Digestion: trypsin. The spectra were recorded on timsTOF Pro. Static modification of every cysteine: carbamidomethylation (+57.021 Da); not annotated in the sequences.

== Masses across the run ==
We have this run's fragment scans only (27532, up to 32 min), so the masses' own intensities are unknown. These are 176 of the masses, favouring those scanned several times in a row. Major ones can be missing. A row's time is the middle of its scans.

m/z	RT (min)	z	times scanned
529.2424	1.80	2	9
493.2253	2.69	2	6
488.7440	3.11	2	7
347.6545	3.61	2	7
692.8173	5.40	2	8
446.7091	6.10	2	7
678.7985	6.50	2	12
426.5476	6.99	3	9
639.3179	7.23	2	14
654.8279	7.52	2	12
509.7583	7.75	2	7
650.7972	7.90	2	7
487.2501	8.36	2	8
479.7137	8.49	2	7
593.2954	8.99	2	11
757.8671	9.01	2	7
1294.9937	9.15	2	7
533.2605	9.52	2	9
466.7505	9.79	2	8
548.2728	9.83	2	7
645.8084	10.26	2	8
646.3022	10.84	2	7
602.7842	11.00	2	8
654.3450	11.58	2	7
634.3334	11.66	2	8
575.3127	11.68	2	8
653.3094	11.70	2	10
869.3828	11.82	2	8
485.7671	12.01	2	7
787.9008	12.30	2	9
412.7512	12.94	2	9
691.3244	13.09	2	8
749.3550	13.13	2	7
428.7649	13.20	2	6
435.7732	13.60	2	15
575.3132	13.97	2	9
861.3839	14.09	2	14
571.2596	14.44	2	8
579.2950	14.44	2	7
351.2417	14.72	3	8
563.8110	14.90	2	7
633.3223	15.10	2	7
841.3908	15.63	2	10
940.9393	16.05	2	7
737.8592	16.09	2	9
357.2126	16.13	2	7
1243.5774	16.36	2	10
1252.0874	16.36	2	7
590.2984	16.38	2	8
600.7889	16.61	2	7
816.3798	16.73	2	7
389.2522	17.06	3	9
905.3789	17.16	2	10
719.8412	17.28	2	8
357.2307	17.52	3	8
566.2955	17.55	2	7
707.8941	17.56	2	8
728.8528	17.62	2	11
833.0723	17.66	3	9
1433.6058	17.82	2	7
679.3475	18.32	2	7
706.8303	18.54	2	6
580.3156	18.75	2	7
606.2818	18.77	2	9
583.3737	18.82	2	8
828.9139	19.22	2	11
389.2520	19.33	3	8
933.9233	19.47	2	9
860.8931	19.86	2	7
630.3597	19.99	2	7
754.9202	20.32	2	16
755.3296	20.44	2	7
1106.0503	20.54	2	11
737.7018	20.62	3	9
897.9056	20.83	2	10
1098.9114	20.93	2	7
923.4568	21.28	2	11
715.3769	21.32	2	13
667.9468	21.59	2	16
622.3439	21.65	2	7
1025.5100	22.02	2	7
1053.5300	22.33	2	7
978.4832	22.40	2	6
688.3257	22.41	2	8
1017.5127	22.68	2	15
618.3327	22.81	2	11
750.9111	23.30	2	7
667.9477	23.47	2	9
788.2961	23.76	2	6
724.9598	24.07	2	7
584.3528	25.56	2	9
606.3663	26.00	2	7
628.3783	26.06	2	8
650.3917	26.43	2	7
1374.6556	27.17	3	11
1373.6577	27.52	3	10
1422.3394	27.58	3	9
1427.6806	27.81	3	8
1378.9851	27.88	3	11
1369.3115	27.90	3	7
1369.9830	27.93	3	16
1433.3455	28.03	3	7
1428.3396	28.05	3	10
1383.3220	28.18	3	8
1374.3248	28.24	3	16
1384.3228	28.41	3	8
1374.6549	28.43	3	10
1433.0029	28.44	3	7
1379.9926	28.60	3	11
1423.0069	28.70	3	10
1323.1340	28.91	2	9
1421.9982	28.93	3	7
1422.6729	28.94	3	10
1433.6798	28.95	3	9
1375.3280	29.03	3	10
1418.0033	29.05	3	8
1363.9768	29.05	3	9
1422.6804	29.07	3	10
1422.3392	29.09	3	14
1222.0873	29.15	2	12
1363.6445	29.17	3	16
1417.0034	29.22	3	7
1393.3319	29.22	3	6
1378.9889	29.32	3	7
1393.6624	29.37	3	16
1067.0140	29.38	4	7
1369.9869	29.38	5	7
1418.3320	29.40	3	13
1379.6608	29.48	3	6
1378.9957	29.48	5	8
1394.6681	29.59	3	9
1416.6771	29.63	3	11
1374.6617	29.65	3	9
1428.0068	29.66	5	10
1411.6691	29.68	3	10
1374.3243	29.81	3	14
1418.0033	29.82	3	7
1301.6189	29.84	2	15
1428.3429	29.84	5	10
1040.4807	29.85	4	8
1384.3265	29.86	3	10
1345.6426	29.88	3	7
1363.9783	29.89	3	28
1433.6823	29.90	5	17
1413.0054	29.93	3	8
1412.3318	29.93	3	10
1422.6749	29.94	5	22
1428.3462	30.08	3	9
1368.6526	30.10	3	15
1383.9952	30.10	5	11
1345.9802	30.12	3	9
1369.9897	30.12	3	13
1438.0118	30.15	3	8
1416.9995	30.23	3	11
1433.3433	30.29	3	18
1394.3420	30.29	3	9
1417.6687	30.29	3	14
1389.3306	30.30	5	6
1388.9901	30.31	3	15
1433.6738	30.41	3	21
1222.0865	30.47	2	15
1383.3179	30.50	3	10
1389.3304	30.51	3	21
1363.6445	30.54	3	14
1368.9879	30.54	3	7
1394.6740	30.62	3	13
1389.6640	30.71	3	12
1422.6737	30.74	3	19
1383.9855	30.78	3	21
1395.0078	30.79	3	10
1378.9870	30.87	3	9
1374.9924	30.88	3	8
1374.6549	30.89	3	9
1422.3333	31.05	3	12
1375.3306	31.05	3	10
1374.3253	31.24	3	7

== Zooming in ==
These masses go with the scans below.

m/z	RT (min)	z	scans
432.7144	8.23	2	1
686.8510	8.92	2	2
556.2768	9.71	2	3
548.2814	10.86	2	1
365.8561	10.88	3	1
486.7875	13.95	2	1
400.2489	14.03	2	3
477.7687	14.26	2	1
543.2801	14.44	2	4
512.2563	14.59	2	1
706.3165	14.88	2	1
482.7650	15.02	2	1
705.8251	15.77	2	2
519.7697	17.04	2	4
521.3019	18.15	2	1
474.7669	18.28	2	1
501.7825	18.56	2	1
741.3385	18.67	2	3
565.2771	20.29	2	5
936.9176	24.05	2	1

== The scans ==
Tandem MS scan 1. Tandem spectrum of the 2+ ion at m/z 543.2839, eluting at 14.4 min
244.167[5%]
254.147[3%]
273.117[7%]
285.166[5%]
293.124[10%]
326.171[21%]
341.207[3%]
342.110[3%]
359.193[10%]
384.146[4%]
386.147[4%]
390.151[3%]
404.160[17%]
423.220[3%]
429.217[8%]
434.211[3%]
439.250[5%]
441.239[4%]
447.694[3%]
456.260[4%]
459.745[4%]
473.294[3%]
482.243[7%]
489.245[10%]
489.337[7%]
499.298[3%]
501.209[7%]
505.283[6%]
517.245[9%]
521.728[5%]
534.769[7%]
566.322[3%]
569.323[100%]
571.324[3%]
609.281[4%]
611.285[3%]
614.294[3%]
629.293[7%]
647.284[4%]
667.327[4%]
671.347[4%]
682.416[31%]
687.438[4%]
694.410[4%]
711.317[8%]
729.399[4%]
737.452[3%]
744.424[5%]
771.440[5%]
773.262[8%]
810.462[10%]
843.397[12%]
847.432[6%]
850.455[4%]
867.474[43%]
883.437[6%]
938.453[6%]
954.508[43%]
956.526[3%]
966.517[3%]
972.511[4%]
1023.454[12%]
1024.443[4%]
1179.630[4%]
Assigned peaks:
244.17	y_2 +PK
359.19	y_3 +D
569.32	y_5 +PL
285.17	y_5++
682.42	y_6 +I
810.46	y_7 +Q
954.51	y_9 +SG
404.16	b_4
517.25	b_5 +I
614.29	b_6 +P
850.46	y_8-NH3
386.15	b_4-H2O
489.25	a_5
534.77	precursor-NH3++
273.12	internal-SGQ
326.17	internal-PLD
423.22	internal-PLDP
Assignment: MSGQIPLDPK (prob. 0.99)

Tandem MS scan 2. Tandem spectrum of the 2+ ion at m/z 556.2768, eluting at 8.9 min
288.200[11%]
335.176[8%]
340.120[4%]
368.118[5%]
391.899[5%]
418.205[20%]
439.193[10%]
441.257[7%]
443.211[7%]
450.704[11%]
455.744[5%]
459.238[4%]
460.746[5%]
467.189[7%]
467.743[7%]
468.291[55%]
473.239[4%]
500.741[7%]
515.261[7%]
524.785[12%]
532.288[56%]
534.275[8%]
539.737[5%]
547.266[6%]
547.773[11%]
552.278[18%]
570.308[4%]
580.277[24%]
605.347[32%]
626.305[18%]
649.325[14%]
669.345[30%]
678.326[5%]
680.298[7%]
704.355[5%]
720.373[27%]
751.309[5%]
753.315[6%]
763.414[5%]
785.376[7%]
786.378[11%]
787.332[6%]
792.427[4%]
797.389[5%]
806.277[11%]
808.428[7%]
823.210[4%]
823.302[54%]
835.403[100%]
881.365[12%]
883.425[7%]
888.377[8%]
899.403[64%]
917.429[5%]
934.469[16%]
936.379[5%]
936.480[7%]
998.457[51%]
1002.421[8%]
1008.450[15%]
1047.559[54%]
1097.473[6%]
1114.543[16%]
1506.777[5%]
Assigned peaks:
532.29	y_4
669.35	y_5 +H
335.18	y_5++
899.40	y_7 +DD
998.46	y_8 +V
443.21	b_4
580.28	b_5 +H
418.21	y_3-NH3
468.29	y_4-CH4SO
515.26	y_4-NH3
605.35	y_5-CH4SO
720.37	y_6-CH4SO
835.40	y_7-CH4SO
934.47	y_8-CH4SO
552.28	a_5
547.27	precursor-H2O++
547.77	precursor-NH3++
368.12	internal-DDH
467.19	internal-VDDH
Assignment: IVDDHPLM[Oxidation]R (prob. 0.95)

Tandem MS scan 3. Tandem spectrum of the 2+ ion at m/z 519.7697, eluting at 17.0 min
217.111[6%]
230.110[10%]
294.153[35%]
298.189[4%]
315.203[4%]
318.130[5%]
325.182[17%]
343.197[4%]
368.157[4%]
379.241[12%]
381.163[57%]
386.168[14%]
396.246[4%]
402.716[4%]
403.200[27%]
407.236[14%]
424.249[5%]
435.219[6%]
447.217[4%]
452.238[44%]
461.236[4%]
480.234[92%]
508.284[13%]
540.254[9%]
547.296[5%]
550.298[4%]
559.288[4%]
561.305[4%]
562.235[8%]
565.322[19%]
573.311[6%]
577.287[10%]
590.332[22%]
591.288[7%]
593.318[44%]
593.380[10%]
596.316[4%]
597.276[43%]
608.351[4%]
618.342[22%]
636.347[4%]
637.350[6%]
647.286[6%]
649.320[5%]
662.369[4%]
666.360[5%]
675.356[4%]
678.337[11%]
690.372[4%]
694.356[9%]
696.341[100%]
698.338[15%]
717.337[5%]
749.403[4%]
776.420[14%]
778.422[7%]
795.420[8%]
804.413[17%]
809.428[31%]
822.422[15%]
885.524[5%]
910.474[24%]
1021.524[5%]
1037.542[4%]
Assigned peaks:
403.20	y_3 +WPT
540.25	y_4 +H
597.28	y_5 +G
696.34	y_6 +V
809.43	y_7 +I
910.47	y_8 +T
230.11	b_3 +GAT
343.20	b_4 +I
636.35	b_7 +VGH
822.42	b_8 +W
678.34	y_6-H2O
325.18	b_4-H2O
424.25	b_5-H2O
804.41	b_8-H2O
315.20	a_4
608.35	a_7
294.15	internal-VGH
381.16	internal-GHW
407.24	internal-IVGH
480.23	internal-VGHW
Assignment: GATIVGHWPT (prob. 0.99)

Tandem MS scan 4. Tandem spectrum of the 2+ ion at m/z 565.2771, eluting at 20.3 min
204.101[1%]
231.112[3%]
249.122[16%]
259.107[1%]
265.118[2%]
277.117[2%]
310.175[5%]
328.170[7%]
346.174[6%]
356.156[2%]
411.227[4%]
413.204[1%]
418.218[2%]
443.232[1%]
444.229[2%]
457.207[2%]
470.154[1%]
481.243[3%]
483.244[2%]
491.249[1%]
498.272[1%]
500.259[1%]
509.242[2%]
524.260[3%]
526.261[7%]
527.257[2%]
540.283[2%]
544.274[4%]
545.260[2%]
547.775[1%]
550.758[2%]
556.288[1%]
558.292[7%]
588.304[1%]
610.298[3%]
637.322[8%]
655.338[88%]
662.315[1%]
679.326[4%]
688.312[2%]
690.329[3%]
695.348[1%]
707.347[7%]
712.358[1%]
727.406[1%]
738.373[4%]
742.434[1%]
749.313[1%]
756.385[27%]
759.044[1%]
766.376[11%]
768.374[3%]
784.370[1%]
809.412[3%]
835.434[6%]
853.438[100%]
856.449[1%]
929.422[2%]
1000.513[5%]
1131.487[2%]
Assigned peaks:
310.18	y_2 +YK
411.23	y_3 +T
558.29	y_4 +F
655.34	y_5 +P
328.17	y_5++
756.39	y_6 +T
853.44	y_7 +P
1000.51	y_8 +F
277.12	b_2 +EF
540.28	y_4-H2O
637.32	y_5-H2O
738.37	y_6-H2O
835.43	y_7-H2O
418.22	y_7-H2O++
259.11	b_2-H2O
356.16	b_3-H2O
457.21	b_4-H2O
249.12	a_2
346.17	a_3
265.12	internal-TY
544.27	internal-PTPFT
Assignment: EFPTPFTYK (prob. 0.99)

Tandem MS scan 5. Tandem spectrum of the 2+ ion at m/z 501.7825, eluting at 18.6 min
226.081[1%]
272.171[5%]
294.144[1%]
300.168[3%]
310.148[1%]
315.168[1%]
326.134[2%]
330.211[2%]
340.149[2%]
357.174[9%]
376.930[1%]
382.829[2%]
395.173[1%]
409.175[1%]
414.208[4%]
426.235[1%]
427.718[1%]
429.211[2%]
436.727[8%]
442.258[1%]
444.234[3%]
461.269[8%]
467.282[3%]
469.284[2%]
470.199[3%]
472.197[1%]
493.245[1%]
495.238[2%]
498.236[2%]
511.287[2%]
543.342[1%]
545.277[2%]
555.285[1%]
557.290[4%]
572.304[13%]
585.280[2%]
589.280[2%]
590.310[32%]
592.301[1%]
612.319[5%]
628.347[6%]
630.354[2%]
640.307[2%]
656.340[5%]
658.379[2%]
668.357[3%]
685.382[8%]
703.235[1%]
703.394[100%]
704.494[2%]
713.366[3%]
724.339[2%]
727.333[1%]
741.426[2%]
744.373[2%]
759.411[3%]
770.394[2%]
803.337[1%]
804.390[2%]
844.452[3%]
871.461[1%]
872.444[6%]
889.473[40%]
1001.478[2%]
Assigned peaks:
461.27	y_4
590.31	y_5 +E
703.39	y_6 +I
889.47	y_7 +W
300.17	b_2 +IW
656.34	b_5 +IEN
572.30	y_5-H2O
685.38	y_6-H2O
871.46	y_7-H2O
872.44	y_7-NH3
436.73	y_7-NH3++
272.17	a_2
357.17	internal-IEN
429.21	internal-WIE
Assignment: IWIENLSK (prob. 0.99)

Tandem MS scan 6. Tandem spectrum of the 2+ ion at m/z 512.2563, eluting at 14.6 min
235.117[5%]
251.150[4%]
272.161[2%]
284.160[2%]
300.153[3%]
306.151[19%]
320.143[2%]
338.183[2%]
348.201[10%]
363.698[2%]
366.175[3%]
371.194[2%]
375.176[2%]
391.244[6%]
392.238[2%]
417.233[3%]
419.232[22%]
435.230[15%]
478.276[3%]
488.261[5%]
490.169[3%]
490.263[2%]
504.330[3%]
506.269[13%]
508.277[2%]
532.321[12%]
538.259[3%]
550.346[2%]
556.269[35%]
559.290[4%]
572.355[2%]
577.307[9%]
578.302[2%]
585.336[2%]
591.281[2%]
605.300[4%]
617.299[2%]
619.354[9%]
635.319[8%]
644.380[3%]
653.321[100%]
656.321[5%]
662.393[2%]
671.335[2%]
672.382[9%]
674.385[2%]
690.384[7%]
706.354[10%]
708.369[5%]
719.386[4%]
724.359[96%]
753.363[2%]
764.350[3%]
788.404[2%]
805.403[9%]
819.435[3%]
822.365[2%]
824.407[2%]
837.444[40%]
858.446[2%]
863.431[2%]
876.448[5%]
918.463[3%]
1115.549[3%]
Assigned peaks:
556.27	y_5
653.32	y_6 +P
724.36	y_7 +A
837.44	y_8 +L
300.15	b_3 +DAL
371.19	b_4 +A
605.30	b_6 +PH
876.45	b_9 +ISA
538.26	y_5-H2O
706.35	y_7-H2O
819.44	y_8-H2O
858.45	b_9-H2O
272.16	a_3
577.31	a_6
235.12	internal-PH
251.15	internal-HI
338.18	internal-HIS
348.20	internal-PHI
435.23	internal-PHIS
506.27	internal-PHISA
Assignment: DALAPHISAE (prob. 0.99)

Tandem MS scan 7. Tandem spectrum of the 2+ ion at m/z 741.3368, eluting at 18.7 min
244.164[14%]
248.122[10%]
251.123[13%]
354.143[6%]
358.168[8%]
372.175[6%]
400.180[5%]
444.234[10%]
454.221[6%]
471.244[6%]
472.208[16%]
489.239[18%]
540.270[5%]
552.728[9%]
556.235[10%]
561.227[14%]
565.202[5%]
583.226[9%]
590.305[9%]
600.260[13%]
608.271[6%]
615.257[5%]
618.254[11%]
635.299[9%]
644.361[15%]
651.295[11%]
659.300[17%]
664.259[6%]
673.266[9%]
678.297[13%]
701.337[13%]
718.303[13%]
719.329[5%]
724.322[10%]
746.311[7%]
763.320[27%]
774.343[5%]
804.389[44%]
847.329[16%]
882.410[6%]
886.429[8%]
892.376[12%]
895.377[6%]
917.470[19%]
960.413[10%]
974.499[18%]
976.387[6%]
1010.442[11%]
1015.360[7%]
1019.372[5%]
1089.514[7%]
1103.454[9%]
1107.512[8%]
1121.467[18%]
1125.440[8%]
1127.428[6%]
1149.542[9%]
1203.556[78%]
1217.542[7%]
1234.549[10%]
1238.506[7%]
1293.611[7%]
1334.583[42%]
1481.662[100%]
Assigned peaks:
248.12	y_2 +TQ
590.31	y_5 +TQI
882.41	y_7 +YE
358.17	b_3 +DIE
472.21	b_4 +N
600.26	b_5 +Q
763.32	b_6 +Y
892.38	b_7 +E
1121.47	b_9 +TQ
1234.55	b_10 +I
471.24	y_4-H2O
701.34	y_6-H2O
1107.51	y_9-NH3
583.23	b_5-NH3
746.31	b_6-NH3
976.39	b_8-NH3
1103.45	b_9-H2O
1217.54	b_10-NH3
1481.66	precursor
Assignment: DIENQYETQITQ (prob. 0.99)

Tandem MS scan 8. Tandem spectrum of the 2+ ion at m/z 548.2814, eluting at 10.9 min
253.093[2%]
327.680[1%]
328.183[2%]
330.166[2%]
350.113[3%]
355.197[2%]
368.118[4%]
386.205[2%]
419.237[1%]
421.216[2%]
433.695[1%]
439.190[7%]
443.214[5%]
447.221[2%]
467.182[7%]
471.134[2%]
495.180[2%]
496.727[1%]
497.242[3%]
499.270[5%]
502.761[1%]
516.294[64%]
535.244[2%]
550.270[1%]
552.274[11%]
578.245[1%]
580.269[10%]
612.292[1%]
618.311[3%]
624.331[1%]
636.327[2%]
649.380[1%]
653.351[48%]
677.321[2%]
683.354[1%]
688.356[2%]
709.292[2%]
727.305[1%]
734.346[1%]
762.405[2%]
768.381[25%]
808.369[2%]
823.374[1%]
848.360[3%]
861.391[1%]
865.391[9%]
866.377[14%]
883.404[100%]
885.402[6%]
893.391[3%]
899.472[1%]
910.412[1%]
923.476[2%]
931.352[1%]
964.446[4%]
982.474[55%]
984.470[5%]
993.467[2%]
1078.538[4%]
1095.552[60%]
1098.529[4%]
Against scan 2, this peptide measures about 15.99 Da lighter. Shared peaks include that scan's b_4 and b_5. Shifted by that mass: scan 2's y_4 to 516.29, y_5 to 653.35, y_7 to 883.40, y_8 to 982.47.
Assigned peaks:
419.24	y_3 +LMR
516.29	y_4 +P
653.35	y_5 +H
768.38	y_6 +D
883.40	y_7 +D
982.47	y_8 +V
328.18	b_3 +IVD
443.21	b_4 +D
580.27	b_5 +H
677.32	b_6 +P
499.27	y_4-NH3
636.33	y_5-NH3
865.39	y_7-H2O
866.38	y_7-NH3
433.70	y_7-NH3++
552.27	a_5
1095.55	precursor
253.09	internal-DH
368.12	internal-DDH
467.18	internal-VDDH
Assignment: IVDDHPLMR (prob. 0.99)

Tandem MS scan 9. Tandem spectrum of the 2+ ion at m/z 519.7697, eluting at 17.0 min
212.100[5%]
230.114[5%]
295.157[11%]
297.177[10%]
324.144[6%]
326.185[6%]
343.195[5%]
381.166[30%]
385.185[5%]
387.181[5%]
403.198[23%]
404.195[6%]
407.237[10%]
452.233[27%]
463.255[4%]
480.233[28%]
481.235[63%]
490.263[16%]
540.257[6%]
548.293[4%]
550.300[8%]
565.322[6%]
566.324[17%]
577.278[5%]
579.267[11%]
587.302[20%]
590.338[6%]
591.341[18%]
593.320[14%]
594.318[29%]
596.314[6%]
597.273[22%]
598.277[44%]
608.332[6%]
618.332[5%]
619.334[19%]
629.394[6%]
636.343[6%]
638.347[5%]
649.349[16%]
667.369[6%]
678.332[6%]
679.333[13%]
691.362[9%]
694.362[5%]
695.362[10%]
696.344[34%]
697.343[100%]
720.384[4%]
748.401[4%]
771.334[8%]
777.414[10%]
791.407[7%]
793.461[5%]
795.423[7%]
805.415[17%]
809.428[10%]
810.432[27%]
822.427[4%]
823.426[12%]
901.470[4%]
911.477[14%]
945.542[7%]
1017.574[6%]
The same precursor as scan 3 and at about the same time. Recurring here: scan 3's b_4, b_7, b_8, y_3, y_4, y_5, y_6 and y_7.
Assigned peaks:
403.20	y_3 +WPT
540.26	y_4 +H
597.27	y_5 +G
696.34	y_6 +V
809.43	y_7 +I
230.11	b_3 +GAT
343.20	b_4 +I
636.34	b_7 +VGH
822.43	b_8 +W
385.19	y_3-H2O
579.27	y_5-H2O
678.33	y_6-H2O
791.41	y_7-H2O
212.10	b_3-H2O
618.33	b_7-H2O
901.47	b_9-H2O
Assignment: GATIVGHWPT (prob. 0.99)

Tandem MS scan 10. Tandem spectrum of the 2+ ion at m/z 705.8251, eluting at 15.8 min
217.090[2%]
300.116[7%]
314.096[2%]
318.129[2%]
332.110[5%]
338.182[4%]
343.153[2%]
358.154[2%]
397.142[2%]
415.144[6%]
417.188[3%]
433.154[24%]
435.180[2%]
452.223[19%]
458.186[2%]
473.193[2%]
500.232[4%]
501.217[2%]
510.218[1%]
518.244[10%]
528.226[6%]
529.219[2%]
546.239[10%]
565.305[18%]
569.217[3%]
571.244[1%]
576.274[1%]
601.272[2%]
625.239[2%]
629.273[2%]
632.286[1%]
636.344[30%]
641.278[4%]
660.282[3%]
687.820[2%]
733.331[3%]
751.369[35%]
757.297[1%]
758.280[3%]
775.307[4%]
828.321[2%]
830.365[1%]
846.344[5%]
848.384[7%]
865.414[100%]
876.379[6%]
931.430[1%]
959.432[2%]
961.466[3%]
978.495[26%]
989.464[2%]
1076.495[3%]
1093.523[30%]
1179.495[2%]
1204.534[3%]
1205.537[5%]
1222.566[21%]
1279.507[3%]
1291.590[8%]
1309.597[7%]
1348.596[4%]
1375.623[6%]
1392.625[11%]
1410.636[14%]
Assigned peaks:
338.18	y_2 +YR
452.22	y_3 +N
565.31	y_4 +L
636.34	y_5 +A
751.37	y_6 +D
865.41	y_7 +N
978.50	y_8 +I
1093.52	y_9 +D
1222.57	y_10 +E
1309.60	y_11 +S
318.13	b_3 +TSE
433.15	b_4 +D
546.24	b_5 +I
660.28	b_6 +N
775.31	b_7 +D
846.34	b_8 +A
959.43	b_9 +L
848.38	y_7-NH3
961.47	y_8-NH3
1076.50	y_9-NH3
1205.54	y_10-NH3
1291.59	y_11-H2O
300.12	b_3-H2O
415.14	b_4-H2O
528.23	b_5-H2O
757.30	b_7-H2O
758.28	b_7-NH3
518.24	a_5
632.29	a_6
931.43	a_9
1410.64	precursor
314.10	internal-SED-H2O
332.11	internal-SED
458.19	internal-DIND
Assignment: TSEDINDALNYR (prob. 0.99)

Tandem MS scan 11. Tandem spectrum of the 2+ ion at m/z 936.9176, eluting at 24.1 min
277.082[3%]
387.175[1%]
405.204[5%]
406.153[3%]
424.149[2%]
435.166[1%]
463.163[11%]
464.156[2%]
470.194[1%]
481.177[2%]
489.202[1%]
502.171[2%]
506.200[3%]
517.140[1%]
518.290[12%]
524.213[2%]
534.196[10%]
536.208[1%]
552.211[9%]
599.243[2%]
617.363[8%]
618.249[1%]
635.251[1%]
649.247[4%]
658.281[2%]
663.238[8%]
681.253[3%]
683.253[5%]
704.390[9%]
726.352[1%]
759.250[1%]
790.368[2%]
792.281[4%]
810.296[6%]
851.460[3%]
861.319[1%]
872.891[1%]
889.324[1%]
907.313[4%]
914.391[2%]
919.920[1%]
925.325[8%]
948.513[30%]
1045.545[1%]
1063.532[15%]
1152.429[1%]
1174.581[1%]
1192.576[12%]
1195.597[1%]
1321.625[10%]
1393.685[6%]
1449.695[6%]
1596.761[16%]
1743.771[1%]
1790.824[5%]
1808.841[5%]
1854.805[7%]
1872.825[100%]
Assigned peaks:
405.20	y_3 +TER
518.29	y_4 +L
617.36	y_5 +V
704.39	y_6 +S
851.46	y_7 +F
948.51	y_8 +P
1063.53	y_9 +D
1192.58	y_10 +E
1321.63	y_11 +E
1449.70	y_13 +GA
1596.76	y_14 +F
1743.77	y_15 +M[Oxidation]
277.08	b_2 +EM[Oxidation]
424.15	b_3 +F
481.18	b_4 +G
552.21	b_5 +A
681.25	b_6 +E
810.30	b_7 +E
925.33	b_8 +D
1045.55	y_9-H2O
1174.58	y_10-H2O
790.37	y_14-NH3++
463.16	b_4-H2O
534.20	b_5-H2O
663.24	b_6-H2O
792.28	b_7-H2O
861.32	b_8-CH4SO
907.31	b_8-H2O
524.21	a_5
1872.83	precursor
Assignment: EM[Oxidation]FGAEEDPFSVLTER (prob. 0.99)

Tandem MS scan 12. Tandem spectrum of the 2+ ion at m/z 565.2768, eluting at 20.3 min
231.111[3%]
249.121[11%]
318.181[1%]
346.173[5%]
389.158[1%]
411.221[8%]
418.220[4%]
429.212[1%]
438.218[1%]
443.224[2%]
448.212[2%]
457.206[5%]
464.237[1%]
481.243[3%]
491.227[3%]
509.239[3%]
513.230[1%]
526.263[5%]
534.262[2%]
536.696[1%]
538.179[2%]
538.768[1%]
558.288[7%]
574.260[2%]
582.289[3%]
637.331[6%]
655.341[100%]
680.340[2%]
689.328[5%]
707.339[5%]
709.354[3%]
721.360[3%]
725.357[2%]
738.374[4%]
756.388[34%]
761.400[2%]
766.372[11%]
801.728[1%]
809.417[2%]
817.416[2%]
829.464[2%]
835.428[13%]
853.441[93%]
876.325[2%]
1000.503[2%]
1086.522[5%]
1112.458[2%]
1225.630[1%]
The same precursor as scan 4 and at about the same time. The peaks in common include scan 4's y_3, y_4, y_5, y_6, y_7 and y_8.
Assigned peaks:
411.22	y_3 +TYK
558.29	y_4 +F
655.34	y_5 +P
756.39	y_6 +T
853.44	y_7 +P
1000.50	y_8 +F
637.33	y_5-H2O
738.37	y_6-H2O
835.43	y_7-H2O
418.22	y_7-H2O++
457.21	b_4-H2O
249.12	a_2
346.17	a_3
443.22	internal-FPTP
509.24	internal-PFTY
707.34	internal-PTPFTY
Assignment: EFPTPFTYK (prob. 0.99)

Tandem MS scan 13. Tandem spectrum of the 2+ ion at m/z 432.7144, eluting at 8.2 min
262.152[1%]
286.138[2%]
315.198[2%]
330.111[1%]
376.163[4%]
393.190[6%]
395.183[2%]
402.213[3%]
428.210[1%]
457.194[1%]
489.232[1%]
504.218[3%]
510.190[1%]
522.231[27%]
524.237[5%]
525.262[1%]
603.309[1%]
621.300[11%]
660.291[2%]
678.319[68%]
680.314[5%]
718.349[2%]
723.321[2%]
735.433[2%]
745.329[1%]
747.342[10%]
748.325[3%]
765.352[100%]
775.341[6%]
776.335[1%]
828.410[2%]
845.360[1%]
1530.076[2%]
Assigned peaks:
262.15	y_2 +SR
393.19	y_3 +M
522.23	y_4 +E
621.30	y_5 +V
678.32	y_6 +G
765.35	y_7 +S
376.16	y_3-NH3
504.22	y_4-H2O
747.34	y_7-H2O
748.33	y_7-NH3
286.14	internal-GVE
Assignment: VSGVEMSR (prob. 0.99)

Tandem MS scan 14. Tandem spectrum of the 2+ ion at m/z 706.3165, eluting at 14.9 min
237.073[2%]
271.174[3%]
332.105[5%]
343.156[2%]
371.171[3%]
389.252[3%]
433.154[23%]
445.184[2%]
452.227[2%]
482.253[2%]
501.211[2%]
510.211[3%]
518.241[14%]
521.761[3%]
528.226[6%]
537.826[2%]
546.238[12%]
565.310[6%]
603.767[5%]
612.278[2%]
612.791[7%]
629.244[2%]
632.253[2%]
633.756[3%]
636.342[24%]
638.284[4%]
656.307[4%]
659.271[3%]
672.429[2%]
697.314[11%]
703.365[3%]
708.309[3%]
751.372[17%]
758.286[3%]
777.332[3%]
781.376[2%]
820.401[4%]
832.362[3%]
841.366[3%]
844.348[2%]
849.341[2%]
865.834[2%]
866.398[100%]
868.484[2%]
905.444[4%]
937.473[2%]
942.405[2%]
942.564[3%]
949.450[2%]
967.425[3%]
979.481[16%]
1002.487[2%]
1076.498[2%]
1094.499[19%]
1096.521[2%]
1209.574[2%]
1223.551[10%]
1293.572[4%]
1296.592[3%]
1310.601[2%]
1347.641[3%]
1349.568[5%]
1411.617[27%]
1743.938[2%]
Against scan 10, the neutral mass is about 0.98 Da heavier. The peaks in common include scan 10's b_4, b_5, y_3, y_4, y_5 and y_6. Shifted by that mass: that scan's y_7 to 866.40, y_8 to 979.48, y_9 to 1094.50, y_10 to 1223.55, y_11 to 1310.60.
Assigned peaks:
452.23	y_3 +NYR
565.31	y_4 +L
636.34	y_5 +A
751.37	y_6 +D
866.40	y_7 +N[Deamidated]
979.48	y_8 +I
1094.50	y_9 +D
1223.55	y_10 +E
612.28	y_10++
1310.60	y_11 +S
433.15	b_4
546.24	b_5 +I
1076.50	y_9-H2O
603.77	y_10-NH3++
1293.57	y_11-NH3
528.23	b_5-H2O
758.29	b_7-H2O
942.41	b_9-H2O
518.24	a_5
697.31	precursor-H2O++
332.11	internal-SED
Assignment: TSEDIN[Deamidated]DALNYR (prob. 0.99)

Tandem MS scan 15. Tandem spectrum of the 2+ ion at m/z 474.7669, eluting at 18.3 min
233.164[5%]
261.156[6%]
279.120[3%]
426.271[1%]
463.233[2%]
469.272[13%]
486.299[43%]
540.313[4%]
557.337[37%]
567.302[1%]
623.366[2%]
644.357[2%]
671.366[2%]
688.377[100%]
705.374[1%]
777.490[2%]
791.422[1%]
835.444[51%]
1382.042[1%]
Assigned peaks:
486.30	y_4
557.34	y_5 +A
688.38	y_6 +M
835.44	y_7 +F
261.16	b_2 +IF
463.23	b_4 +MA
469.27	y_4-NH3
540.31	y_5-NH3
233.16	a_2
Assignment: IFMAPLTR (prob. 0.99)

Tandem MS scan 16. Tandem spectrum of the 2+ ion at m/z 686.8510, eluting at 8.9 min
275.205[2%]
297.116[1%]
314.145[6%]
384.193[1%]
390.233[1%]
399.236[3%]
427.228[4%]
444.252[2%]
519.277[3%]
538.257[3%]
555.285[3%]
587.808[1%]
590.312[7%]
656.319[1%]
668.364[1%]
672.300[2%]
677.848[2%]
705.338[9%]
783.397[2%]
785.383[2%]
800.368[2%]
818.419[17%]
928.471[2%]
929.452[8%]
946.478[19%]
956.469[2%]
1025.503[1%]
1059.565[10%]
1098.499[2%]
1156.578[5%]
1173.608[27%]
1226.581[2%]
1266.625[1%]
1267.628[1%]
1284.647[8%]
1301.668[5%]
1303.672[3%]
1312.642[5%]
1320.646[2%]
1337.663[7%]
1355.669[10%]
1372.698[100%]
Assigned peaks:
275.21	y_2 +KK
390.23	y_3 +D
519.28	y_4 +E
590.31	y_5 +A
705.34	y_6 +D
818.42	y_7 +L
946.48	y_8 +Q
1059.57	y_9 +L
1173.61	y_10 +N
1301.67	y_11 +Q
314.15	b_3 +AQN
427.23	b_4 +L
555.29	b_5 +Q
668.36	b_6 +L
783.40	b_7 +D
1098.50	b_10 +AED
1226.58	b_11 +K
928.47	y_8-H2O
929.45	y_8-NH3
1156.58	y_10-NH3
1284.65	y_11-NH3
297.12	b_3-NH3
538.26	b_5-NH3
399.24	a_4
677.85	precursor-H2O++
1372.70	precursor
Assignment: AQNLQLDAEDKK (prob. 0.99)

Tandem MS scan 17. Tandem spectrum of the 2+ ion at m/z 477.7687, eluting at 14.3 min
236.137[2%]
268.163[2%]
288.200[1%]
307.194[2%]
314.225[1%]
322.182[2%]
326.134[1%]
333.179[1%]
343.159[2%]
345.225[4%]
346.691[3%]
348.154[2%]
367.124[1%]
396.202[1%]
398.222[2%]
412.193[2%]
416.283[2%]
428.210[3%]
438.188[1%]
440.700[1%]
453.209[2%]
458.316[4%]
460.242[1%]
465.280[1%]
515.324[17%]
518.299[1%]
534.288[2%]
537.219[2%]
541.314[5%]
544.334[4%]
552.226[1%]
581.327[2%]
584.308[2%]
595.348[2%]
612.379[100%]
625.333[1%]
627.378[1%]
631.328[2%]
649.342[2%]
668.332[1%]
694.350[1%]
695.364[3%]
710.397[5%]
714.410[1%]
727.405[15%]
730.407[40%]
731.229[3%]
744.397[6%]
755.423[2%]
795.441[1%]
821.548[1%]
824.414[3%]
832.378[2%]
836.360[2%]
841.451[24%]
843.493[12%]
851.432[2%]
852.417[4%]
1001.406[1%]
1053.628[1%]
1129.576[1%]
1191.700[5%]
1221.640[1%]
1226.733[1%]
Assigned peaks:
288.20	y_2 +LR
345.23	y_3 +G
458.32	y_4 +I
515.32	y_5 +G
612.38	y_6 +P
727.41	y_7 +D
841.45	y_8 +N
343.16	b_3 +LND
595.35	y_6-NH3
710.40	y_7-NH3
824.41	y_8-NH3
326.13	b_3-NH3
649.34	b_7-H2O
268.16	internal-PGI
Assignment: LNDPGIGLR (prob. 0.99)

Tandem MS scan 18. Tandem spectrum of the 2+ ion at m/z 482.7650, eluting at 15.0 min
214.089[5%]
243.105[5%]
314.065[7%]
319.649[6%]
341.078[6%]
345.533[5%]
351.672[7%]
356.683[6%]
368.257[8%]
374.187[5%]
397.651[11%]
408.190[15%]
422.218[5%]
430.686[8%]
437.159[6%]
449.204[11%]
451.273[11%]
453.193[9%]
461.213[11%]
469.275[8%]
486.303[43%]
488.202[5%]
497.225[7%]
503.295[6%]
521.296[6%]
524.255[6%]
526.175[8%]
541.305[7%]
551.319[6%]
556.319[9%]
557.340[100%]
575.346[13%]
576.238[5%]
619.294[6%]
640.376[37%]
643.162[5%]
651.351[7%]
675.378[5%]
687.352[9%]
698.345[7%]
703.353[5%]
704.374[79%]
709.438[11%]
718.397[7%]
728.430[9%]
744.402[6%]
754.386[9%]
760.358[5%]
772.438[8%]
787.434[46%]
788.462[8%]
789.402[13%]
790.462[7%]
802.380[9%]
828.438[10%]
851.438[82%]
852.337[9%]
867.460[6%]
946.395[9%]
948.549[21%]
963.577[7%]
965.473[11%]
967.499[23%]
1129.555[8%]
Compared with scan 15, this peptide measures about 16.00 Da heavier. Recurring here: that scan's y_4 and y_5. Shifted by that mass: scan 15's y_6 to 704.37, y_7 to 851.44.
Assigned peaks:
486.30	y_4
557.34	y_5 +A
704.37	y_6 +M[Oxidation]
851.44	y_7 +F
408.19	b_3 +IFM[Oxidation]
469.28	y_4-NH3
640.38	y_6-CH4SO
687.35	y_6-NH3
Assignment: IFM[Oxidation]APLTR (prob. 0.98)

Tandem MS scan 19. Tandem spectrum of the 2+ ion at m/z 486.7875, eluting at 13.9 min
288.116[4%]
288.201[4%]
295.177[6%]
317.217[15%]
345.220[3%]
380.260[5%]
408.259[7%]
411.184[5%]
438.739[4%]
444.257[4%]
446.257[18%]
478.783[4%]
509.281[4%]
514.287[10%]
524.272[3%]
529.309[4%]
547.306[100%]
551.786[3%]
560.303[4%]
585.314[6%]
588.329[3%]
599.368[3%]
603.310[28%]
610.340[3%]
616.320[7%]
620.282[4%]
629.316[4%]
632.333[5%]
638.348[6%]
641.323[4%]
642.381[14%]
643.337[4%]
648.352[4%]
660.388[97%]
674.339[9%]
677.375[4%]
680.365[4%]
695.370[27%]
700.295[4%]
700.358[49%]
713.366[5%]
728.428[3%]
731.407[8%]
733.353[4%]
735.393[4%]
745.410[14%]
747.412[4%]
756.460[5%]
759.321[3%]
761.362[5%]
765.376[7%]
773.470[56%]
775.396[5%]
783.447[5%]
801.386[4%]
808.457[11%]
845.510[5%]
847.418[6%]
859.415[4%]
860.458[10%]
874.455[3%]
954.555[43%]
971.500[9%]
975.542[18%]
Assigned peaks:
317.22	y_3 +GLK
446.26	y_4 +E
547.31	y_5 +T
660.39	y_6 +I
773.47	y_7 +I
642.38	y_6-H2O
295.18	b_3-H2O
408.26	b_4-H2O
638.35	b_6-H2O
695.37	b_7-H2O
808.46	b_8-H2O
288.12	internal-TEG
Assignment: QAIITEGLK (prob. 0.99)

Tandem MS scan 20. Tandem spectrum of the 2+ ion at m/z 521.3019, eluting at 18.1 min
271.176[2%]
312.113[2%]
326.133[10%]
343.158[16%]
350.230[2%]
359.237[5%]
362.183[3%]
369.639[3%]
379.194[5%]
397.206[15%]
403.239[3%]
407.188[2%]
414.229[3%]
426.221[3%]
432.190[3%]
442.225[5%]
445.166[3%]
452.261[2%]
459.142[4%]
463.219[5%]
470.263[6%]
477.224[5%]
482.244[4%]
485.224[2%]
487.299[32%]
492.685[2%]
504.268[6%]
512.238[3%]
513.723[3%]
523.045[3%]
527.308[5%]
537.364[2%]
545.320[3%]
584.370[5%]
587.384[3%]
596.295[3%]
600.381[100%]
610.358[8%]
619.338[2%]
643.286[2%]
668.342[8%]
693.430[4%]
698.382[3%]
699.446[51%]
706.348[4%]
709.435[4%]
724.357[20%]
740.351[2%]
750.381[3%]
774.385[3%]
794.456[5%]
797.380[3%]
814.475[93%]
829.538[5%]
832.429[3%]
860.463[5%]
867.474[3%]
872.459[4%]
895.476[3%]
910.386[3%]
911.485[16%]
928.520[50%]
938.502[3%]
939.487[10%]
Assigned peaks:
359.24	y_3 +AIR
487.30	y_4 +Q
600.38	y_5 +L
699.45	y_6 +V
350.23	y_6++
814.48	y_7 +D
928.52	y_8 +N
343.16	b_3 +LND
442.23	b_4 +V
271.18	y_2-NH3
470.26	y_4-NH3
911.49	y_8-NH3
326.13	b_3-NH3
Assignment: LNDVLQAIR (prob. 0.99)

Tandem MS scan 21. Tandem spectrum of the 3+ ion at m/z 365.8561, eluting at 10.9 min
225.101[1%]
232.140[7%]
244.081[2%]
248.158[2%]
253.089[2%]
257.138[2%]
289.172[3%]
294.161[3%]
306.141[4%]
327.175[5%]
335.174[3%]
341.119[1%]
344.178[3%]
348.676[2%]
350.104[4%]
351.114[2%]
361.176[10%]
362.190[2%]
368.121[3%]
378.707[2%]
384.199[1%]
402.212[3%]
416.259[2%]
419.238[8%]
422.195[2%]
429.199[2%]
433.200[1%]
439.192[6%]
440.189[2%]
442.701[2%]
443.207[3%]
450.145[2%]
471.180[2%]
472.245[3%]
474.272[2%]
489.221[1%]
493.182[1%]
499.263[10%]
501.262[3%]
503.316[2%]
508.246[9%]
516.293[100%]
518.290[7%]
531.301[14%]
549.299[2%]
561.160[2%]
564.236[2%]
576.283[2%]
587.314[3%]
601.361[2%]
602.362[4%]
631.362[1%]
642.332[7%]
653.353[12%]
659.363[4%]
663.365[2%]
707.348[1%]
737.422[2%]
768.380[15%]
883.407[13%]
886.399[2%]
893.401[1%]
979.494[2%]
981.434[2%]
The same neutral mass as scan 8, in a different charge state and at about the same time. Shared peaks include scan 8's b_4, y_3, y_4, y_5, y_6 and y_7.
Assigned peaks:
419.24	y_3 +LMR
516.29	y_4 +P
653.35	y_5 +H
327.18	y_5++
768.38	y_6 +D
883.41	y_7 +D
443.21	b_4
402.21	y_3-NH3
499.26	y_4-NH3
433.20	y_7-H2O++
Assignment: IVDDHPLMR (prob. 0.99)

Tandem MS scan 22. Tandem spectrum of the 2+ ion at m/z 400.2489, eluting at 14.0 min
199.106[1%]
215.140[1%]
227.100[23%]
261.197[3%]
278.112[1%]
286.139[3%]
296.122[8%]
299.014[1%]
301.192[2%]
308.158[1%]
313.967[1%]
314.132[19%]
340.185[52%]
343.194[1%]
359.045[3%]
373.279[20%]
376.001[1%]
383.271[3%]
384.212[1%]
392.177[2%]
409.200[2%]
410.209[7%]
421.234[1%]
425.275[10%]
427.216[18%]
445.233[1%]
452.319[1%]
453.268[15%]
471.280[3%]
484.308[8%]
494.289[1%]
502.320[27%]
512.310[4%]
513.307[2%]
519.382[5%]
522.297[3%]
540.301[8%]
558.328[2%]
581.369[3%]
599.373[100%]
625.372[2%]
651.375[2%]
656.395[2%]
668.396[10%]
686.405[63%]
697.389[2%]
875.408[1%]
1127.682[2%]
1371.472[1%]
Assigned peaks:
373.28	y_3 +LLK
502.32	y_4 +E
599.37	y_5 +P
686.41	y_6 +S
427.22	b_4
540.30	b_5 +L
484.31	y_4-H2O
668.40	y_6-H2O
199.11	internal-PE-CO
227.10	internal-PE
296.12	internal-SPE-H2O
314.13	internal-SPE
340.19	internal-PEL
453.27	internal-PELL
Assignment: ISPELLK (prob. 0.99)

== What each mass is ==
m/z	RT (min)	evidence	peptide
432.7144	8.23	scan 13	VSGVEMSR
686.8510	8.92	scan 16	AQNLQLDAEDKK
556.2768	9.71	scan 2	IVDDHPLM[Oxidation]R
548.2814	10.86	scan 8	IVDDHPLMR
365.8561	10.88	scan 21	IVDDHPLMR
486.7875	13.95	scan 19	QAIITEGLK
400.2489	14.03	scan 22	ISPELLK
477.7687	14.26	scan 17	LNDPGIGLR
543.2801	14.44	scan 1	MSGQIPLDPK
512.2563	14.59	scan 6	DALAPHISAE
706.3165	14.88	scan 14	TSEDIN[Deamidated]DALNYR
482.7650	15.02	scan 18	IFM[Oxidation]APLTR
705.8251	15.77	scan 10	TSEDINDALNYR
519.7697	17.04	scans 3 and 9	GATIVGHWPT
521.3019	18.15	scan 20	LNDVLQAIR
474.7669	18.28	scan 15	IFMAPLTR
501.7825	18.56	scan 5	IWIENLSK
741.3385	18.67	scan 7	DIENQYETQITQ
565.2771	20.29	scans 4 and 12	EFPTPFTYK
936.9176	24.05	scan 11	EM[Oxidation]FGAEEDPFSVLTER